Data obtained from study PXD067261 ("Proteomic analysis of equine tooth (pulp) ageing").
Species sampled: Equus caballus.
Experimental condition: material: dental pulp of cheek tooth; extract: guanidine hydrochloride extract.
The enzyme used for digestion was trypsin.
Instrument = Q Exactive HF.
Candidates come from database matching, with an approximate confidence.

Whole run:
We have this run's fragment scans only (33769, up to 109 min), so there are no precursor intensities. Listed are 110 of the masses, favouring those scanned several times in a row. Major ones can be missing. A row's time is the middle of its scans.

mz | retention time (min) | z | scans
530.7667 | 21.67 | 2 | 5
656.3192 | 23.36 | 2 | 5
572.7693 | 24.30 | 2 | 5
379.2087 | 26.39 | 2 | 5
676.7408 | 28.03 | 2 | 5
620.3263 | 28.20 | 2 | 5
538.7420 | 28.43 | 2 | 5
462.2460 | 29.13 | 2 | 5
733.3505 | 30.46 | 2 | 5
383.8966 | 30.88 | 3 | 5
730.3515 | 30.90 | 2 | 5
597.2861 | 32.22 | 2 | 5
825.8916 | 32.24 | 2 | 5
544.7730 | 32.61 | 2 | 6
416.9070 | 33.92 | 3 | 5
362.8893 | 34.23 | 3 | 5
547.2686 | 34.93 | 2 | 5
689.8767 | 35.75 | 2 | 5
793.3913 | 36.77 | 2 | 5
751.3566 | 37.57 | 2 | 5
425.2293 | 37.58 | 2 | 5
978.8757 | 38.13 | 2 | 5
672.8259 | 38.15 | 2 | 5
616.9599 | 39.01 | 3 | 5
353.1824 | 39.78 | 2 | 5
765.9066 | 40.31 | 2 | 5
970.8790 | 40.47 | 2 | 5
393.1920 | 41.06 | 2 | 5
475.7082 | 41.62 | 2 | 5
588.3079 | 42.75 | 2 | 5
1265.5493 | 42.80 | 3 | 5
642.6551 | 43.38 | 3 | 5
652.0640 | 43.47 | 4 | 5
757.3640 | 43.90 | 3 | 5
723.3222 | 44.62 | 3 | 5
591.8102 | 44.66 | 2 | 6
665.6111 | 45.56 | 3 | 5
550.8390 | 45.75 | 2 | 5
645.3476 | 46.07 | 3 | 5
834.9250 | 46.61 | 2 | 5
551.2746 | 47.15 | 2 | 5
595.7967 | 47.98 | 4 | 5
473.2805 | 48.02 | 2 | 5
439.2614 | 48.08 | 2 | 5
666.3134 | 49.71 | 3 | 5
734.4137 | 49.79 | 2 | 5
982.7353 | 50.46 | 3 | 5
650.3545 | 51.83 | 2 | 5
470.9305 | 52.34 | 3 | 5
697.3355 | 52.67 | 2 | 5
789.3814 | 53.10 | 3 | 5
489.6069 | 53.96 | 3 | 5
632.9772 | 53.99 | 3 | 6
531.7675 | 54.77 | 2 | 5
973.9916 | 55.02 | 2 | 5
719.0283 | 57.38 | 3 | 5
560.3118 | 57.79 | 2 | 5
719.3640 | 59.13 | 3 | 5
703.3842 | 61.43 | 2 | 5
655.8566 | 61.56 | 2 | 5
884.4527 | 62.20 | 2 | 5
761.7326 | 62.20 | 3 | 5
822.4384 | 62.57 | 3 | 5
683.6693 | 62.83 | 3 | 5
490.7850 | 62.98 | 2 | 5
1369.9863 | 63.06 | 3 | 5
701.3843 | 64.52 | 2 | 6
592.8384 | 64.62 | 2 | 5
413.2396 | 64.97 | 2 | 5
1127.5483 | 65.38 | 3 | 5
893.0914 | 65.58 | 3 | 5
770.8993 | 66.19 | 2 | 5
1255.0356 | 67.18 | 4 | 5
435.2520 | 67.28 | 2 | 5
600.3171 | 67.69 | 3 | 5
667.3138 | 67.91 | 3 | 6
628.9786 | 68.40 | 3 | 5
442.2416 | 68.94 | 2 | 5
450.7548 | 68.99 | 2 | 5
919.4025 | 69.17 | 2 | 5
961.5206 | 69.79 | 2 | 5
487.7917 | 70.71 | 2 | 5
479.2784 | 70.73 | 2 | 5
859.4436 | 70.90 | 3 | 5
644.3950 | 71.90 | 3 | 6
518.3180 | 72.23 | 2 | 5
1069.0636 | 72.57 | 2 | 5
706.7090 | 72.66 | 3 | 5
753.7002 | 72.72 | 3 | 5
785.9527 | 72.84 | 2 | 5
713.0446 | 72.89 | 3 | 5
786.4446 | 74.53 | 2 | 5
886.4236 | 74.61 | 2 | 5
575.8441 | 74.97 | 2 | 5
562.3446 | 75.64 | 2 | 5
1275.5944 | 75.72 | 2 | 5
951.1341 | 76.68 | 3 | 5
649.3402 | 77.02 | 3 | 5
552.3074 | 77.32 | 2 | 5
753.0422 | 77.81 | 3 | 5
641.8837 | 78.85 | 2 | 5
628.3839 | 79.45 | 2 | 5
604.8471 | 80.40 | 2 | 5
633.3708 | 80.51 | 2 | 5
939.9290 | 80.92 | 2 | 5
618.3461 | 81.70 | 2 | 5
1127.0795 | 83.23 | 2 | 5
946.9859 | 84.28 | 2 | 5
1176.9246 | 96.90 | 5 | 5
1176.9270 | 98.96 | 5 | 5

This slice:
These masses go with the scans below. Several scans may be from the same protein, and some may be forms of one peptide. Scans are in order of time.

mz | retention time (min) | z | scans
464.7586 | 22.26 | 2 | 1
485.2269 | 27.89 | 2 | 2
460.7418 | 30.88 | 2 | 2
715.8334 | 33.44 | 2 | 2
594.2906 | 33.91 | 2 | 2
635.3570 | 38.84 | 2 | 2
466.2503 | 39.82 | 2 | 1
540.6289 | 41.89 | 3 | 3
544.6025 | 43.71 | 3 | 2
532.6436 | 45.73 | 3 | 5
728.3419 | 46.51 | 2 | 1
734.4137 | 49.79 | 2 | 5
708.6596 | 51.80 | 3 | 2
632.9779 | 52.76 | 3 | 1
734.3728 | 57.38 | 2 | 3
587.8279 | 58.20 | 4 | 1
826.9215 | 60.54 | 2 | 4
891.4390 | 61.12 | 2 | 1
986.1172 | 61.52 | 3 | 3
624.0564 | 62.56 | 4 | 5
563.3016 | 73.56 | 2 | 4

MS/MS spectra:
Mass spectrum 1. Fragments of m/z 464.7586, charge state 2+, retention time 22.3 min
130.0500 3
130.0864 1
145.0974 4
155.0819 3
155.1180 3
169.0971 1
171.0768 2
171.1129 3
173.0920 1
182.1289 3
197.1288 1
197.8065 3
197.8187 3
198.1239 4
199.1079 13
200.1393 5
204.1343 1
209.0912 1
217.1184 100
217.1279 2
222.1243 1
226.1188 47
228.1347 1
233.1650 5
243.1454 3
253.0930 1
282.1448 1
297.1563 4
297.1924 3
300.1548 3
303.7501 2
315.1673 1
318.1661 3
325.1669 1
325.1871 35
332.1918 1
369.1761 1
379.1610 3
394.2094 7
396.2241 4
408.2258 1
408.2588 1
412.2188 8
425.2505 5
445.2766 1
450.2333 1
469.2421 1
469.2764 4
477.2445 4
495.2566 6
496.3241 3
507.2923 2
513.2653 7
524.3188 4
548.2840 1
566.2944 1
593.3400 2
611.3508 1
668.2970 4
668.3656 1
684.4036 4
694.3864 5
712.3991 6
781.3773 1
Assignments:
y2: 217.12
y3: 318.17
b2: 200.14
b3: 297.19
b4: 425.25
b5: 524.32
b6: 611.35
b7: 712.40
y2-H2O: 199.11
y3-H2O: 300.15
b2-H2O: 182.13
b4-NH3: 408.23
b5-NH3: 507.29
b6-H2O: 593.34
b7-H2O: 694.39
b8-H2O 2+: 396.22
a5: 496.32
a7: 684.40
int AP: 169.10
int PQ-CO: 198.12
int PQ: 226.12
int QV: 228.13
int APQ: 297.16
int QVS: 315.17
int PQV: 325.19
int PQVS: 412.22
int PQVST: 513.27
Putative peptide: KAPQVSTPT - secure, 99%

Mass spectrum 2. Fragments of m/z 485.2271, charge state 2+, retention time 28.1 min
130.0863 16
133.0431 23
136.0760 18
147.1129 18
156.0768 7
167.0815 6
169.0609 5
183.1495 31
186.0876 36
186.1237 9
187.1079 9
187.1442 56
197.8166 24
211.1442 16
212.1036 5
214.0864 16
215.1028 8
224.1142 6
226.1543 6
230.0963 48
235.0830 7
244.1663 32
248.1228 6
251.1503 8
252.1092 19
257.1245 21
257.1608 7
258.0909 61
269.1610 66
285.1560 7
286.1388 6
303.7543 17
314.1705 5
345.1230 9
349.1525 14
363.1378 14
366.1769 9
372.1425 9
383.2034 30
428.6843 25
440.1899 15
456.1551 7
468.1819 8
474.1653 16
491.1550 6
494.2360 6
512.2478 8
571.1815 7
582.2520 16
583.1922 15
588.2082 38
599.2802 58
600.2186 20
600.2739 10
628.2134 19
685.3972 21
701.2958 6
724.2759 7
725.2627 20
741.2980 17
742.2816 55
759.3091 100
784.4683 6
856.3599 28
Assignments:
y2: 269.16
y3: 383.20
y4: 512.25
y5: 599.28
y6: 759.31
y7: 856.36
y7 2+: 428.68
b2: 211.14
b6: 701.30
y2-H2O: 251.15
y3-NH3: 366.18
y4-H2O: 494.24
y5-NH3: 582.25
y6-H2O: 741.30
y6-NH3: 742.28
a2: 183.15
int PC[Carbamidomethyl]S: 345.12
int SENH: 468.18
int PC[Carbamidomethyl]SE: 474.17
int C[Carbamidomethyl]SEN: 491.16
int PC[Carbamidomethyl]SEN: 588.21
int PC[Carbamidomethyl]SENH: 725.26
imm(C(cam)): 133.04
Putative peptide: LPC[Carbamidomethyl]SENHL - secure, 99%

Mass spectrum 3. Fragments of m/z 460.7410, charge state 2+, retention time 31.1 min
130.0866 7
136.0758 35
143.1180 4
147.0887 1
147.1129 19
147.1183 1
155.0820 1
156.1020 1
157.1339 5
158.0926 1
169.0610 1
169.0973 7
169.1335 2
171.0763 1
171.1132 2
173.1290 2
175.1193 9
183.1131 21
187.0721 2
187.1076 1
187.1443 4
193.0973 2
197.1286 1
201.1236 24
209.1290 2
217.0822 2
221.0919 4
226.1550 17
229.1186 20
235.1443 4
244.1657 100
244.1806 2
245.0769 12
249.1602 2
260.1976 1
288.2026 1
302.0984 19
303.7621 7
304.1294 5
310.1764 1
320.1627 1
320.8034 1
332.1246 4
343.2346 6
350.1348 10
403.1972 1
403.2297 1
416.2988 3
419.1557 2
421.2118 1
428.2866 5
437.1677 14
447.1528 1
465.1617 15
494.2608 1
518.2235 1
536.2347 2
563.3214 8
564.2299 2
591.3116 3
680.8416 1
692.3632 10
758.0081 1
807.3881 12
Assignments:
y1: 147.11
y2: 244.17
y3: 343.23
y5: 563.32
y6: 692.36
y7: 807.39
b2: 229.12
y1-NH3: 130.09
y2-H2O: 226.16
a2: 201.12
int EG-H2O: 169.06
int VP-CO: 169.13
int EG: 187.07
int GY-CO: 193.10
int VP: 197.13
int DE-CO: 217.08
int GY: 221.09
int DE: 245.08
int DEG: 302.10
int GYV: 320.16
int EGY-H2O: 332.12
int EGY: 350.13
int DEGY: 465.16
imm(Y): 136.08
Putative peptide: LDEGYVPK - secure, 99%

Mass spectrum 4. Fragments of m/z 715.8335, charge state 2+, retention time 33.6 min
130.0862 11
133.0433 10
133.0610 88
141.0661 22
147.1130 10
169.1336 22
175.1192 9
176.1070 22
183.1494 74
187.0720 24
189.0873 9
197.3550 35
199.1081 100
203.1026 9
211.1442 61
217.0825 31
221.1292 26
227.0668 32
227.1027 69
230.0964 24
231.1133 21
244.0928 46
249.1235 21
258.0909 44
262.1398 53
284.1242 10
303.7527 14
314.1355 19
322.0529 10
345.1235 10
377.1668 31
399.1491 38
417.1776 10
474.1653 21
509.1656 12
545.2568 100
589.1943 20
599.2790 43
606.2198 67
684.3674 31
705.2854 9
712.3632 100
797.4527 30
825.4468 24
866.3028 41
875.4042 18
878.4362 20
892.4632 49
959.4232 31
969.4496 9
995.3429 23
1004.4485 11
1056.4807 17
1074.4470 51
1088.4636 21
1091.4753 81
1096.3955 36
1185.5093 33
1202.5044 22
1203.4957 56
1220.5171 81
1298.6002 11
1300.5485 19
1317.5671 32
Assignments:
y1: 133.06
y4: 509.17
y5: 606.22
y7: 875.40
y8: 1004.45
y9: 1091.48
y10: 1220.52
y11: 1317.57
b2: 211.14
b6: 712.36
b7: 825.45
b11: 1298.60
y2-H2O: 244.09
y5-NH3: 589.19
y9-NH3: 1074.45
y10-H2O: 1202.50
y10-NH3: 1203.50
y11-NH3: 1300.55
a2: 183.15
a6: 684.37
a7: 797.45
int ES-CO: 189.09
int PE-CO: 199.11
int ES: 217.08
int PE: 227.10
int PC[Carbamidomethyl]-CO: 230.10
int PC[Carbamidomethyl]: 258.09
int PES: 314.14
int PC[Carbamidomethyl]S: 345.12
int PC[Carbamidomethyl]SE: 474.17
int PESER: 599.28
imm(C(cam)): 133.04
Putative peptide: LPESERLPC[Carbamidomethyl]SEN - secure, 99%

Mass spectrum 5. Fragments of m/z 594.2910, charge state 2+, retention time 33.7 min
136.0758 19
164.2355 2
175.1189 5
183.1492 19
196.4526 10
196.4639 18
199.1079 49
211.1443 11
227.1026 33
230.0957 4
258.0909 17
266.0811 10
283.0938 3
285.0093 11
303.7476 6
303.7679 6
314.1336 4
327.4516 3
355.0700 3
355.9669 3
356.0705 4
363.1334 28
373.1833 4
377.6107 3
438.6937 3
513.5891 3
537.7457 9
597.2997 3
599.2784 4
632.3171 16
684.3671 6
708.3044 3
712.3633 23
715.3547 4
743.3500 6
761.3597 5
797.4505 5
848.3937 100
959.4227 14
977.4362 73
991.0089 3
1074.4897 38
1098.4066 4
Against scan 4, this peptide measures about 243.08 Da lighter. Recurring here: that scan's b2 and b6. Moved by the same mass: scan 4's y4 to 266.08 (y2 here), y5 to 363.13 (y3 here), y7 to 632.32 (y5 here), y8 to 761.36 (y6 here), y9 to 848.39 (y7 here).
Assignments:
y2: 266.08
y3: 363.13
y5: 632.32
y6: 761.36
y7: 848.39
y8: 977.44
y9: 1074.49
y9 2+: 537.75
b2: 211.14
b6: 712.36
y6-H2O: 743.35
y8-H2O: 959.42
a2: 183.15
a6: 684.37
int PE-CO: 199.11
int PE: 227.10
int PC[Carbamidomethyl]-CO: 230.10
int PC[Carbamidomethyl]: 258.09
int PES: 314.13
int SER: 373.18
int PESER: 599.28
Putative peptide: LPESERLPC[Carbamidomethyl]S - secure, 99%

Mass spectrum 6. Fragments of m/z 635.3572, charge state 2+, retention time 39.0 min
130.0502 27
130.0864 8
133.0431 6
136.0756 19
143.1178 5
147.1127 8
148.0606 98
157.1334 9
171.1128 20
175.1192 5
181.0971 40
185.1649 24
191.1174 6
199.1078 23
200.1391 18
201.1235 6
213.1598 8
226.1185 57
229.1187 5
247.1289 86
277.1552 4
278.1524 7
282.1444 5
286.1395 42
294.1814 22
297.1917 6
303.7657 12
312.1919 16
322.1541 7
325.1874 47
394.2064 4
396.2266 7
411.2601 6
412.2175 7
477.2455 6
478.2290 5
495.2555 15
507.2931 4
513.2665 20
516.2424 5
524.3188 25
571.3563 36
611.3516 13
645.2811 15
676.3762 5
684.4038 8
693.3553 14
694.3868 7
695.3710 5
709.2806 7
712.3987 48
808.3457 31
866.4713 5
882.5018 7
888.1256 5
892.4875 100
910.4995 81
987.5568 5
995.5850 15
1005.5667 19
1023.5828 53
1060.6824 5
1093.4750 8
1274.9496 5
Relative to scan 1, the neutral mass is about 341.20 Da heavier. Shared peaks include scan 1's b2, b3, b5, b6 and b7.
Assignments:
y1: 148.06
y2: 247.13
b2: 200.14
b3: 297.19
b5: 524.32
b6: 611.35
b7: 712.40
b9: 910.50
b10: 1023.58
y1-H2O: 130.05
y2-H2O: 229.12
b5-NH3: 507.29
b7-H2O: 694.39
b7-NH3: 695.37
b8-H2O 2+: 396.23
b9-H2O: 892.49
b10-H2O: 1005.57
a7: 684.40
a9: 882.50
a10: 995.59
int TP-CO: 171.11
int TP-H2O: 181.10
int LV-CO: 185.16
int TP: 199.11
int LV: 213.16
int PQ: 226.12
int STP: 286.14
int PTL-H2O: 294.18
int PTL: 312.19
int PQV: 325.19
int PTLV: 411.26
int PQVS: 412.22
int PQVST: 513.27
Putative peptide: KAPQVSTPTLVE - secure, 99%

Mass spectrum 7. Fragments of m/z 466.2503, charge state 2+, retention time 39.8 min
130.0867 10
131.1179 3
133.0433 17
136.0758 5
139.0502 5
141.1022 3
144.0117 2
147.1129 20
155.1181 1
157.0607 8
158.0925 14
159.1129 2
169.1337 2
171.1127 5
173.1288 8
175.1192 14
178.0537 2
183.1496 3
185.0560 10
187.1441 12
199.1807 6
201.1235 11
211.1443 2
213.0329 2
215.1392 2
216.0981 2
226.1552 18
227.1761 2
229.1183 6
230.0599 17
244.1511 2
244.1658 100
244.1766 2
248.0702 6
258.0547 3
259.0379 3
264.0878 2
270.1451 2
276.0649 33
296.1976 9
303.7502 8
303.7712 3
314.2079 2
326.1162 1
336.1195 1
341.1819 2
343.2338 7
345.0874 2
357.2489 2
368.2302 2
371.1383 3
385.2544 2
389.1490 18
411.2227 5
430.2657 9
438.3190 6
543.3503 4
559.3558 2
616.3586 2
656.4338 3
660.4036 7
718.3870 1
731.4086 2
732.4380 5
Assignments:
y1: 147.11
y2: 244.17
y3: 343.23
y4: 430.27
y5: 543.35
y6: 656.43
b2: 276.06
b3: 389.15
y1-NH3: 130.09
y2-H2O: 226.16
b2-H2O: 258.05
b3-H2O: 371.14
a1: 133.04
a2: 248.07
int IS-CO: 173.13
int LI-CO: 199.18
int IS: 201.12
int LI: 227.18
int DL: 229.12
int LIS-H2O: 296.20
int LIS: 314.21
Putative peptide: C[Carbamidomethyl]DLISVPK - secure, 99%

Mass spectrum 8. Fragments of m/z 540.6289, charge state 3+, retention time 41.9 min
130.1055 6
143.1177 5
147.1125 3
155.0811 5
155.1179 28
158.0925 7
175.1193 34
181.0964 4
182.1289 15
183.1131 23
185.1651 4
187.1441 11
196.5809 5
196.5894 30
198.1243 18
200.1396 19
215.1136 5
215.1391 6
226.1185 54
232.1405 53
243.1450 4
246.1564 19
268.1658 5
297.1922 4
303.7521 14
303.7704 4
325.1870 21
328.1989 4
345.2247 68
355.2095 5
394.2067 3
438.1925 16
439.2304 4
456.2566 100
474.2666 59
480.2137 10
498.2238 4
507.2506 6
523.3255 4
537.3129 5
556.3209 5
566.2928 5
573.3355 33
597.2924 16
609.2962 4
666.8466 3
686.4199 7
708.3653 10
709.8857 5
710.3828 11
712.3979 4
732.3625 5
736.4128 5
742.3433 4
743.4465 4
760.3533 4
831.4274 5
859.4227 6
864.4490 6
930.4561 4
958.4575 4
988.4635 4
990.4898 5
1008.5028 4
Relative to scan 6, the neutral mass is about 350.17 Da heavier. The peaks in common include that scan's b2, b3 and b7. Moved by the same mass: that scan's y1 to 498.22 (y4 here), y2 to 597.29 (y5 here).
Assignments:
y1: 175.12
y2: 232.14
y3: 345.22
y4: 498.22
y5: 597.29
y6: 710.38
b2: 200.14
b3: 297.19
b7: 712.40
y1-NH3: 158.09
y2-NH3: 215.11
y3-NH3: 328.20
y4-H2O: 480.21
b2-H2O: 182.13
b2-NH3: 183.11
int PQV: 325.19
Putative peptide: KAPQVSTPTLVEIGR + an aluminium ion in place of three protons (+23.958 Da) (site open) - probable, 90%

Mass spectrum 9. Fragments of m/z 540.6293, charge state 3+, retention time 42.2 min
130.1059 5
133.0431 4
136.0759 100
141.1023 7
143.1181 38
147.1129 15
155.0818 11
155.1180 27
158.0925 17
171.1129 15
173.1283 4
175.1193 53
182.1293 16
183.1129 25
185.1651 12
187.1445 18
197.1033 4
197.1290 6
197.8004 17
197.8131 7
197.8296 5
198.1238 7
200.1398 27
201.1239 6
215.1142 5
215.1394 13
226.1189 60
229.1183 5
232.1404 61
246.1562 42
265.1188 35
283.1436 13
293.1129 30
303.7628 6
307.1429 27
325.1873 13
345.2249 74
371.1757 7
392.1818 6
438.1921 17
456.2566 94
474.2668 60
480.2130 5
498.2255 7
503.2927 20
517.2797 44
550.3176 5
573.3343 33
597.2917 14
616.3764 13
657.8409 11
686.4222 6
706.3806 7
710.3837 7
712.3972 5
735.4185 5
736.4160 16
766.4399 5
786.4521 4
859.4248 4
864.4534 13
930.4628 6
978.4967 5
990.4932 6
The same precursor as scan 8 and at about the same time. Recurring here: scan 8's b2, b7, y1, y2, y3, y4, y5 and y6.
Assignments:
y1: 175.12
y2: 232.14
y3: 345.22
y4: 498.23
y5: 597.29
y6: 710.38
b2: 200.14
b7: 712.40
y1-NH3: 158.09
y2-NH3: 215.11
y4-H2O: 480.21
b2-H2O: 182.13
b2-NH3: 183.11
b10-H2O 2+: 503.29
int PQV: 325.19
Putative peptide: KAPQVSTPTLVEIGR + an aluminium ion in place of three protons (+23.958 Da) (site open) - probable, 90%

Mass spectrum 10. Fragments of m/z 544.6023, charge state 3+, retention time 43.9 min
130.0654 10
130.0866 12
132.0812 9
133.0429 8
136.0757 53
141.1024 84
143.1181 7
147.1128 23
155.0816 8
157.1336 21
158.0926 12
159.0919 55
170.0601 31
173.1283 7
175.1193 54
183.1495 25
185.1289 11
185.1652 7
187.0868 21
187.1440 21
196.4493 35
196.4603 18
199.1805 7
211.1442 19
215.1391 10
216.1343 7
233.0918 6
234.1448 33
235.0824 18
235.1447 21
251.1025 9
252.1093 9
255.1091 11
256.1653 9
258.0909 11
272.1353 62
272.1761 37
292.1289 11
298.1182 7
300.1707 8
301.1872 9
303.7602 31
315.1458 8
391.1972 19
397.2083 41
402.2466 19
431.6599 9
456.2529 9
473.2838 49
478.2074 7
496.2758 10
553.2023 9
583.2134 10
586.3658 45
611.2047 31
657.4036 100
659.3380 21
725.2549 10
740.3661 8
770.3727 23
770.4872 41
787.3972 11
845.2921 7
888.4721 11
Assignments:
y1: 175.12
y3: 402.25
y4: 473.28
y5: 586.37
y6: 657.40
y7: 770.49
b2: 211.14
b5: 611.20
b6: 725.25
b7 2+: 431.66
y1-NH3: 158.09
y2-NH3: 272.14
y4-NH3: 456.25
b7-NH3: 845.29
a2: 183.15
a5: 583.21
int ALA: 256.17
imm(C(cam)): 133.04
Putative peptide: LPC[Carbamidomethyl]SENHLALALNR with an aluminium ion in place of three protons (+23.958 Da); the site is not settled - probable, 90%

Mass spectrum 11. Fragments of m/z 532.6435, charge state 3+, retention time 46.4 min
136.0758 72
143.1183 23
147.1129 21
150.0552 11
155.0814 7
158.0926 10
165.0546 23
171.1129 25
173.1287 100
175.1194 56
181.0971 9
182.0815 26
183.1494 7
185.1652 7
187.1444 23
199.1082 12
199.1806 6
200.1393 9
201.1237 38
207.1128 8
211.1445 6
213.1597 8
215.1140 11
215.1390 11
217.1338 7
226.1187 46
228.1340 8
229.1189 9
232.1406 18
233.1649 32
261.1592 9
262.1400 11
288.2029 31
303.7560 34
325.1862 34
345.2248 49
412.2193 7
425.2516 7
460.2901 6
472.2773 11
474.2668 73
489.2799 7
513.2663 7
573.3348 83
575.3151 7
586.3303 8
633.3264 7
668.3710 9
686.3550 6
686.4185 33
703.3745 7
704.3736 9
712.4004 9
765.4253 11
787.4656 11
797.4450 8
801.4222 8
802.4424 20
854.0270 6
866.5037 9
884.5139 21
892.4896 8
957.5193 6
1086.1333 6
Relative to scan 8, this peptide measures about 23.96 Da lighter. The peaks in common include scan 8's b2, b7, y1, y2 and y3. Moved by the same mass: scan 8's y4 to 474.27, y5 to 573.33, y6 to 686.42.
Assignments:
y1: 175.12
y2: 232.14
y3: 345.22
y4: 474.27
y5: 573.33
y6: 686.42
y7: 787.47
y8: 884.51
b2: 200.14
b4: 425.25
b7: 712.40
y1-NH3: 158.09
y2-NH3: 215.11
y8-H2O: 866.50
b9-H2O: 892.49
int PQV: 325.19
int PQVS: 412.22
int PQVST: 513.27
Putative peptide: KAPQVSTPTLVEIGR - secure, 99%

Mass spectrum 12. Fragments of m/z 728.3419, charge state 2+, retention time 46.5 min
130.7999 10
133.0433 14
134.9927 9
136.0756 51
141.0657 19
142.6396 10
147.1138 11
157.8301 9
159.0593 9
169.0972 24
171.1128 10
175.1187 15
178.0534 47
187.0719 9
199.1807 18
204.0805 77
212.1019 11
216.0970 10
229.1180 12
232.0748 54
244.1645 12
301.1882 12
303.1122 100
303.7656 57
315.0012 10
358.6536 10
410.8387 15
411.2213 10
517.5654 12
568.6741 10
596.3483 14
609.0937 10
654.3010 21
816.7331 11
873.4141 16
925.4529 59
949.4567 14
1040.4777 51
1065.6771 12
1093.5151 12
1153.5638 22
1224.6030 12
Assignments:
y1: 175.12
y5: 654.30
y8: 925.45
y9: 1040.48
y10: 1153.56
y11: 1224.60
b2: 232.07
b3: 303.11
a1: 133.04
a2: 204.08
int LD: 229.12
imm(Y): 136.08
Putative peptide: C[Carbamidomethyl]AALDGTIYC[Carbamidomethyl]VGR - secure, 99%

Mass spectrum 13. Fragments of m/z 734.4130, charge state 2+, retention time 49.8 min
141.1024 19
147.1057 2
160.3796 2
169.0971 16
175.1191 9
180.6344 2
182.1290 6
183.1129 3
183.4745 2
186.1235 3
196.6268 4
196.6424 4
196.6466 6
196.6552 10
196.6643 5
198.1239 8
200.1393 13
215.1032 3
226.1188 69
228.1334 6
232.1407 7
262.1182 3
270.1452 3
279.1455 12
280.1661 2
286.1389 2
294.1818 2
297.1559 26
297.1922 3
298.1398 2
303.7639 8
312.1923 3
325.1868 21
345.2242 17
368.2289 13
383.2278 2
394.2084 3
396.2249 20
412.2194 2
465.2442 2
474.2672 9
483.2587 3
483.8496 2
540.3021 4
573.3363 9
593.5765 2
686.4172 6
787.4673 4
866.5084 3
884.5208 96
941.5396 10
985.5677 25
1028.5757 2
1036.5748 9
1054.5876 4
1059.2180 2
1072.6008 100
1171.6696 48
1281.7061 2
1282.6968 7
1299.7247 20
Compared with scan 11, the neutral mass is about 128.10 Da lighter. Shared peaks include that scan's y1, y2, y3, y4, y5, y6, y7 and y8. Shifted by that mass: that scan's b4 to 297.16 (b3 here).
Assignments:
y1: 175.12
y2: 232.14
y3: 345.22
y4: 474.27
y5: 573.34
y6: 686.42
y7: 787.47
y8: 884.52
y9: 985.57
y10: 1072.60
y11: 1171.67
y12: 1299.72
b2: 169.10
b3: 297.16
b4: 396.22
b5: 483.26
y8-H2O: 866.51
y10-H2O: 1054.59
y12-H2O: 1281.71
y12-NH3: 1282.70
b3-H2O: 279.15
b5-H2O: 465.24
a2: 141.10
a4: 368.23
int PQ-CO: 198.12
int QV-CO: 200.14
int PQ: 226.12
int QV: 228.13
int STP: 286.14
int PTL-H2O: 294.18
int PTL: 312.19
int PQV: 325.19
int PQVS: 412.22
int PTLVE: 540.30
Putative peptide: APQVSTPTLVEIGR - secure, 99%

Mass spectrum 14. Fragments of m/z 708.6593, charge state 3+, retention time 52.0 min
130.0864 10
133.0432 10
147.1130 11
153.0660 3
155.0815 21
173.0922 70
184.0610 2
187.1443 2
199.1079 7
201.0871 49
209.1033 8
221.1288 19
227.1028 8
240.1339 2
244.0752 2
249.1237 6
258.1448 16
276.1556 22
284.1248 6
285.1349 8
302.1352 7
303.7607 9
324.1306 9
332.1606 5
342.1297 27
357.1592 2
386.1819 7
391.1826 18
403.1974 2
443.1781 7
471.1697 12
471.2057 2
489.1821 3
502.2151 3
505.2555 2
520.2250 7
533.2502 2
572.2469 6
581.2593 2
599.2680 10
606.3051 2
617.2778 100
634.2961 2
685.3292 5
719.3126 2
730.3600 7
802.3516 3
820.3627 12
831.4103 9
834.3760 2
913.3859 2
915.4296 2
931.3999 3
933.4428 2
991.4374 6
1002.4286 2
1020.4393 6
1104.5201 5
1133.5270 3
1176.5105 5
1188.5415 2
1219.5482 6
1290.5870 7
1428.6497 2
Assignments:
y1: 147.11
y2: 276.16
y3: 391.18
y4: 520.23
y5: 617.28
y6: 730.36
y7: 831.41
y8: 991.44
y9: 1104.52
y10: 1219.55
y11: 1290.59
b2: 201.09
b3: 302.14
b7: 834.38
b9: 1020.44
b10: 1133.53
y1-NH3: 130.09
y2-H2O: 258.14
y4-H2O: 502.22
y5-H2O: 599.27
b3-H2O: 284.12
b9-H2O: 1002.43
a2: 173.09
int PE-CO: 199.11
int HA: 209.10
int TF-CO: 221.13
int PE: 227.10
int TF: 249.12
int FH: 285.13
int HAD: 324.13
int PED: 342.13
int TFH: 386.18
int PEDE: 471.17
int FTFH: 533.25
imm(C(cam)): 133.04
Putative peptide: AETFTFHADIC[Carbamidomethyl]TLPEDEK - secure, 99%

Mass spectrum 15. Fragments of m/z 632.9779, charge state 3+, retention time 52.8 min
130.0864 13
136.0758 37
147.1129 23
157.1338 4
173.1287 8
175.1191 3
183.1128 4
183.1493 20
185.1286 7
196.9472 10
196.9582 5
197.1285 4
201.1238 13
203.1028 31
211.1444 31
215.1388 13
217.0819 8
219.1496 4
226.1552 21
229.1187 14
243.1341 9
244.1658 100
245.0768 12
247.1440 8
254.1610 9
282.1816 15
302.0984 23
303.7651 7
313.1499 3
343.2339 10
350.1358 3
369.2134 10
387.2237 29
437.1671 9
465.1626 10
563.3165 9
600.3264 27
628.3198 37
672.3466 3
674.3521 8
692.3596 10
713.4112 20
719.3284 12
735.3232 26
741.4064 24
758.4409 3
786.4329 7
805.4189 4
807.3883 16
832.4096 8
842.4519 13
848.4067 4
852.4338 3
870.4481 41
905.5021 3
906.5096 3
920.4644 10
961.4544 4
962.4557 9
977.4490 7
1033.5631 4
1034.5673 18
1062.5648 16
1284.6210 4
Assignments:
y1: 147.11
y2: 244.17
y3: 343.23
y5: 563.32
y6: 692.36
y7: 807.39
y8: 920.46
b6: 735.32
b7: 848.41
b8: 977.45
y1-NH3: 130.09
y2-H2O: 226.16
y6-H2O: 674.35
int DEG: 302.10
int EGY: 350.14
int DEGY: 465.16
imm(Y): 136.08
Putative peptide: RP[Oxidation]C[Carbamidomethyl]FSALELDEGYVPK - uncertain, 50%

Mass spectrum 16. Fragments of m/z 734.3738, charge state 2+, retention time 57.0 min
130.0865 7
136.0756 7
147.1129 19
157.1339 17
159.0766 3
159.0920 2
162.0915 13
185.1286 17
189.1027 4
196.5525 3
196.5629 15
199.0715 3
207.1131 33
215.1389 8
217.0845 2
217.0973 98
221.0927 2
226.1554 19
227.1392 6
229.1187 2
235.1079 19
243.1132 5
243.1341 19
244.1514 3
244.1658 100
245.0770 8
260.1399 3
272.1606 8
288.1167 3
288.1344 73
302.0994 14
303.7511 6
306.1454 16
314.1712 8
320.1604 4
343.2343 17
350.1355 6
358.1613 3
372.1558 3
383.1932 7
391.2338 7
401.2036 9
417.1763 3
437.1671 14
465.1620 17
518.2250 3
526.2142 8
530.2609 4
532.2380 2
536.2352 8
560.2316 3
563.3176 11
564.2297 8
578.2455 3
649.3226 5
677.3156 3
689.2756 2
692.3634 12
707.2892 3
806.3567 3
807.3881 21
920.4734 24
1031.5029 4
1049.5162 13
Against scan 3, this peptide measures about 547.27 Da heavier. The peaks in common include that scan's y1, y2, y3, y5, y6 and y7.
Assignments:
y1: 147.11
y2: 244.17
y3: 343.23
y5: 563.32
y6: 692.36
y7: 807.39
y8: 920.47
y9: 1049.52
b2: 235.11
b3: 306.15
y1-NH3: 130.09
y2-H2O: 226.16
y2-NH3: 227.14
y9-H2O: 1031.50
b2-H2O: 217.10
b3-H2O: 288.13
b5-H2O: 530.26
a2: 207.11
int AL-CO: 157.13
int SA: 159.08
int AL: 185.13
int LE-CO: 215.14
int GY: 221.09
int LD: 229.12
int LE: 243.13
int DE: 245.08
int SAL: 272.16
int DEG: 302.10
int ALE: 314.17
int GYV: 320.16
int EGY: 350.14
int ELD: 358.16
int SALE: 401.20
int DEGY: 465.16
imm(Y): 136.08
Putative peptide: FSALELDEGYVPK - secure, 99%

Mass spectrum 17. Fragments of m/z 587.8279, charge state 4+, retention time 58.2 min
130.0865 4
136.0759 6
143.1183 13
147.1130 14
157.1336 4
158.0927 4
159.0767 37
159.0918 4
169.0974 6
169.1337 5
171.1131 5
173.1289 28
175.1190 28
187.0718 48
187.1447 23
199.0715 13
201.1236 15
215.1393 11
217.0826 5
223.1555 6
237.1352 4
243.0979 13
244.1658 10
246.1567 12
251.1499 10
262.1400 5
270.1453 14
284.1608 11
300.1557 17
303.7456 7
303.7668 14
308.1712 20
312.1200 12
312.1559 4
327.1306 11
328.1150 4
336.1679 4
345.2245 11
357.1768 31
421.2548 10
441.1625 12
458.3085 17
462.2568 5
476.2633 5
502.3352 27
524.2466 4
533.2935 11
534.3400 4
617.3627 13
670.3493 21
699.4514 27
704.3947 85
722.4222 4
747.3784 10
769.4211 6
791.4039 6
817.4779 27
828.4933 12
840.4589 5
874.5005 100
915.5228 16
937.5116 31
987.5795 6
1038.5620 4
Assignments: none
Putative peptide: no reliable match

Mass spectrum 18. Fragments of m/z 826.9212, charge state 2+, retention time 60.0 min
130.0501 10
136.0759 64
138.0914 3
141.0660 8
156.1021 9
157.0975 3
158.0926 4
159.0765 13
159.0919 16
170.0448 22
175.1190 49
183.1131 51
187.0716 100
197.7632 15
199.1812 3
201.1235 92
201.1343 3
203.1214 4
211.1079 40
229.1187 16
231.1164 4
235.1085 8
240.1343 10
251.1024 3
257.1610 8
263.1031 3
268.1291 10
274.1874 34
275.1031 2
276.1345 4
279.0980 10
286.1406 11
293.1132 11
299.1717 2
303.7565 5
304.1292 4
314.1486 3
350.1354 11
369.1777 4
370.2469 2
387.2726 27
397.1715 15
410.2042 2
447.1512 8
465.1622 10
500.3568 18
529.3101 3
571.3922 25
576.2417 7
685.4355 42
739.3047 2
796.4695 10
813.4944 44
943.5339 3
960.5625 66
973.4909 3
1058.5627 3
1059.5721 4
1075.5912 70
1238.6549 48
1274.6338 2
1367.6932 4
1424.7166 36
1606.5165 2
Assignments:
y1: 175.12
y2: 274.19
y3: 387.27
y4: 500.36
y5: 571.39
y6: 685.44
y7: 813.49
y8: 960.56
y9: 1075.59
y10: 1238.65
y11: 1367.69
y12: 1424.72
b2: 229.12
b3: 286.14
y1-NH3: 158.09
y2-NH3: 257.16
y3-NH3: 370.25
y7-NH3: 796.47
y8-NH3: 943.53
y9-NH3: 1058.56
b2-H2O: 211.11
b3-H2O: 268.13
b4-H2O: 397.17
a2: 201.12
int VG: 157.10
int GE-CO: 159.08
int GE: 187.07
int DF-CO: 235.11
int YD-CO: 251.10
int DF: 263.10
int EY-H2O: 275.10
int FQ: 276.13
int YD: 279.10
int EY: 293.11
int NAL: 299.17
int QNA: 314.15
int GEY: 350.14
int GEYD: 465.16
imm(Y): 136.08
y9-NH3 isotope: 1059.57
Putative peptide: EVGEYDFQNALIVR - secure, 99%

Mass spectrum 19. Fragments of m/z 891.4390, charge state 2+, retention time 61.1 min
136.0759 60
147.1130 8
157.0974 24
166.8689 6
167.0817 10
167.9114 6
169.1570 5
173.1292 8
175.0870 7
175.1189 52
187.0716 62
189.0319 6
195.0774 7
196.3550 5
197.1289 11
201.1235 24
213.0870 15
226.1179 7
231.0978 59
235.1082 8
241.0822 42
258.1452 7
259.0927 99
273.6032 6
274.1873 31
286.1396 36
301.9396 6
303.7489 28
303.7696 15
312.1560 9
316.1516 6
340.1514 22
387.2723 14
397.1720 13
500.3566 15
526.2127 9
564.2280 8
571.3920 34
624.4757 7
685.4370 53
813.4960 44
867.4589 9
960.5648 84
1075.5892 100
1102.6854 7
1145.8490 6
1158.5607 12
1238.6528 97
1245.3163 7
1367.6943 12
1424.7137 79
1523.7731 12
Compared with scan 18, the neutral mass is about 129.04 Da heavier. The peaks in common include scan 18's y5, y6, y7, y8, y9, y10, y11 and y12.
Assignments:
y1: 175.12
y2: 274.19
y3: 387.27
y4: 500.36
y5: 571.39
y6: 685.44
y7: 813.50
y8: 960.56
y9: 1075.59
y10: 1238.65
y11: 1367.69
y12: 1424.71
y13: 1523.77
b2: 259.09
b2-H2O: 241.08
b3-H2O: 340.15
b4-H2O: 397.17
b5-H2O: 526.21
a2: 231.10
int VG: 157.10
int GE: 187.07
int EVG: 286.14
imm(Y): 136.08
Putative peptide: EEVGEYDFQNALIVR - secure, 99%

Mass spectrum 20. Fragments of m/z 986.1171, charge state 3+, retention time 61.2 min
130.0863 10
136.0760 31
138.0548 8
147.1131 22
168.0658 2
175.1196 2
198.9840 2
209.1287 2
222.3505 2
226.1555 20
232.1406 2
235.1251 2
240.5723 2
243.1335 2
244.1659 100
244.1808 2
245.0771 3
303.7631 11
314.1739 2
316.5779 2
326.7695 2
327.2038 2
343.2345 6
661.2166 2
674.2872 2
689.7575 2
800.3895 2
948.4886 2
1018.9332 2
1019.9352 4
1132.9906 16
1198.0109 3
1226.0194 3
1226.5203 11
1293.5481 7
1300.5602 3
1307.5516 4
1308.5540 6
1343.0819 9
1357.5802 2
Assignments:
y1: 147.11
y2: 244.17
y3: 343.23
b17 2+: 1018.93
b19 2+: 1132.99
b21 2+: 1226.02
b22 2+: 1307.55
y1-NH3: 130.09
y2-H2O: 226.16
int LE: 243.13
int DE: 245.08
int LAE: 314.17
imm(Y): 136.08
Putative peptide: C[Pyro-carbamidomethyl]C[Carbamidomethyl]TDSLAERRPC[Carbamidomethyl]FSALELDEGYVPK - outside chance, 35%

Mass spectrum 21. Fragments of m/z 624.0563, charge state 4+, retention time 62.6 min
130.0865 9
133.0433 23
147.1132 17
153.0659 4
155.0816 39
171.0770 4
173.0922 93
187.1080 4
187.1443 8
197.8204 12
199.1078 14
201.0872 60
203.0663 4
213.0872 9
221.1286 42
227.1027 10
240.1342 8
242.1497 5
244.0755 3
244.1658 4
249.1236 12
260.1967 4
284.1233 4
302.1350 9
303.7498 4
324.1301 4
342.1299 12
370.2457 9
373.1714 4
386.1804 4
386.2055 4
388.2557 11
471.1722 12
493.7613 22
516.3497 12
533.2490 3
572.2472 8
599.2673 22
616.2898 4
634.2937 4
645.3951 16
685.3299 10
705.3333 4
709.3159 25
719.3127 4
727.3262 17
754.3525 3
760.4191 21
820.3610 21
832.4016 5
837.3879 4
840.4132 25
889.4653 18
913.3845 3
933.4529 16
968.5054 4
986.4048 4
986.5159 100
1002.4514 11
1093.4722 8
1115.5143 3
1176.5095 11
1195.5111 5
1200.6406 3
Against scan 14, this peptide measures about 369.24 Da heavier. Shared peaks include that scan's b2, b3 and y1. Moved by the same mass: scan 14's y2 to 645.40 (y5 here), y3 to 760.42 (y6 here), y4 to 889.47 (y7 here), y5 to 986.52 (y8 here), y7 to 1200.64 (y10 here).
Assignments:
y1: 147.11
y2: 260.20
y3: 388.26
y4: 516.35
y5: 645.40
y6: 760.42
y7: 889.47
y8: 986.52
y8 2+: 493.76
y10: 1200.64
b2: 201.09
b3: 302.14
b13 2+: 754.35
y1-NH3: 130.09
y3-H2O: 370.25
y8-H2O: 968.51
b3-H2O: 284.12
b10-H2O: 1115.51
a2: 173.09
int PE-CO: 199.11
int TF-CO: 221.13
int PE: 227.10
int QI: 242.15
int TF: 249.12
int HAD: 324.13
int PED: 342.13
int DEK: 373.17
int TFH: 386.18
int EKQ: 386.21
int PEDE: 471.17
int FTFH: 533.25
int PEDEK: 599.27
int PEDEKQ: 727.33
imm(C(cam)): 133.04
Putative peptide: AETFTFHADIC[Carbamidomethyl]TLPEDEKQIK - secure, 99%

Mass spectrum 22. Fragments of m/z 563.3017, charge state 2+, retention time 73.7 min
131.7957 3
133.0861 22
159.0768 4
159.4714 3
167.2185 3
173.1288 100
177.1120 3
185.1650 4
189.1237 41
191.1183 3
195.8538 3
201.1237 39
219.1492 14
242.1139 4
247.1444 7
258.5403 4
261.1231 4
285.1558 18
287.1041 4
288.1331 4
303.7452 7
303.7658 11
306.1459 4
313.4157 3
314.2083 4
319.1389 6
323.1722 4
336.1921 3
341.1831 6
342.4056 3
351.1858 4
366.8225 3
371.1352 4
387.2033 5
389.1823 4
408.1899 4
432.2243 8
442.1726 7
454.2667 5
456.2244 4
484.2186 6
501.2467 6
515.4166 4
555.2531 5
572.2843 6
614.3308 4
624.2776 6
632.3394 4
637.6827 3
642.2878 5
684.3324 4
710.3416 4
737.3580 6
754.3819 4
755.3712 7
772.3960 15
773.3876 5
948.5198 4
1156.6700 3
Assignments:
y2: 189.12
y3: 336.19
y7: 755.37
b2: 201.12
b3: 314.21
b6: 632.34
y7-H2O: 737.36
b6-H2O: 614.33
b8-H2O: 772.40
b8-NH3: 773.39
a2: 173.13
int SA: 159.08
int FV-CO: 219.15
int FV: 247.14
int LGN: 285.16
int FSA-H2O: 288.13
int FSA: 306.15
int GNF: 319.14
int LGNF: 432.22
Putative peptide: TVLGNFSAFVA - secure, 99%

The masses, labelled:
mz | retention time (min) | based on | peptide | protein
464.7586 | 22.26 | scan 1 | KAPQVSTPT | ALB
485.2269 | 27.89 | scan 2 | LPC[Carbamidomethyl]SENHL | ALB
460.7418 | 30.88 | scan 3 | LDEGYVPK | ALB
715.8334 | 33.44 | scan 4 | LPESERLPC[Carbamidomethyl]SEN | ALB
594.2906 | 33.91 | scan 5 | LPESERLPC[Carbamidomethyl]S | ALB
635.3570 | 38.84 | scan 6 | KAPQVSTPTLVE | ALB
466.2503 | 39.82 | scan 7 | C[Carbamidomethyl]DLISVPK | CORO1C
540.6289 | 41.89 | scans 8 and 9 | KAPQVSTPTLVEIGR plus an aluminium ion in place of three protons (+23.958 Da), site not determined | ALB
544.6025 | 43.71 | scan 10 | LPC[Carbamidomethyl]SENHLALALNR and an aluminium ion in place of three protons (+23.958 Da), position not fixed by the fragments | ALB
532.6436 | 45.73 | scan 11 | KAPQVSTPTLVEIGR | ALB
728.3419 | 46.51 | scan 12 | C[Carbamidomethyl]AALDGTIYC[Carbamidomethyl]VGR | BTB domain-containing protein (A0A3Q2KYR8)
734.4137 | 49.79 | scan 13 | APQVSTPTLVEIGR | ALB
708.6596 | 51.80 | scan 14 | AETFTFHADIC[Carbamidomethyl]TLPEDEK | ALB
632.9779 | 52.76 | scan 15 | RP[Oxidation]C[Carbamidomethyl]FSALELDEGYVPK (only a guess) | ALB, if the peptide is right
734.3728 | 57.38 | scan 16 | FSALELDEGYVPK | ALB
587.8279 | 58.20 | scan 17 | unknown | -
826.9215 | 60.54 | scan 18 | EVGEYDFQNALIVR | ALB
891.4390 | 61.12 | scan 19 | EEVGEYDFQNALIVR | ALB
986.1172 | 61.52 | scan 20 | C[Pyro-carbamidomethyl]C[Carbamidomethyl]TDSLAERRPC[Carbamidomethyl]FSALELDEGYVPK (only a guess) | ALB, if the peptide is right
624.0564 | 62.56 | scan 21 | AETFTFHADIC[Carbamidomethyl]TLPEDEKQIK | ALB
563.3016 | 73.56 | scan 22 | TVLGNFSAFVA | ALB

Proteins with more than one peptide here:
- Scans 1, 2, 3, 4, 5, 6, 8, 9, 10, 11, 13, 14, 16, 18, 19, 21 and 22: 15 peptides of Albumin (ALB, P35747). These scans cover residues 419-433, 437-451, 463-482, 511-523, 527-547 and 569-579 of its 607 residues. Scans 15 and 20 may belong here too.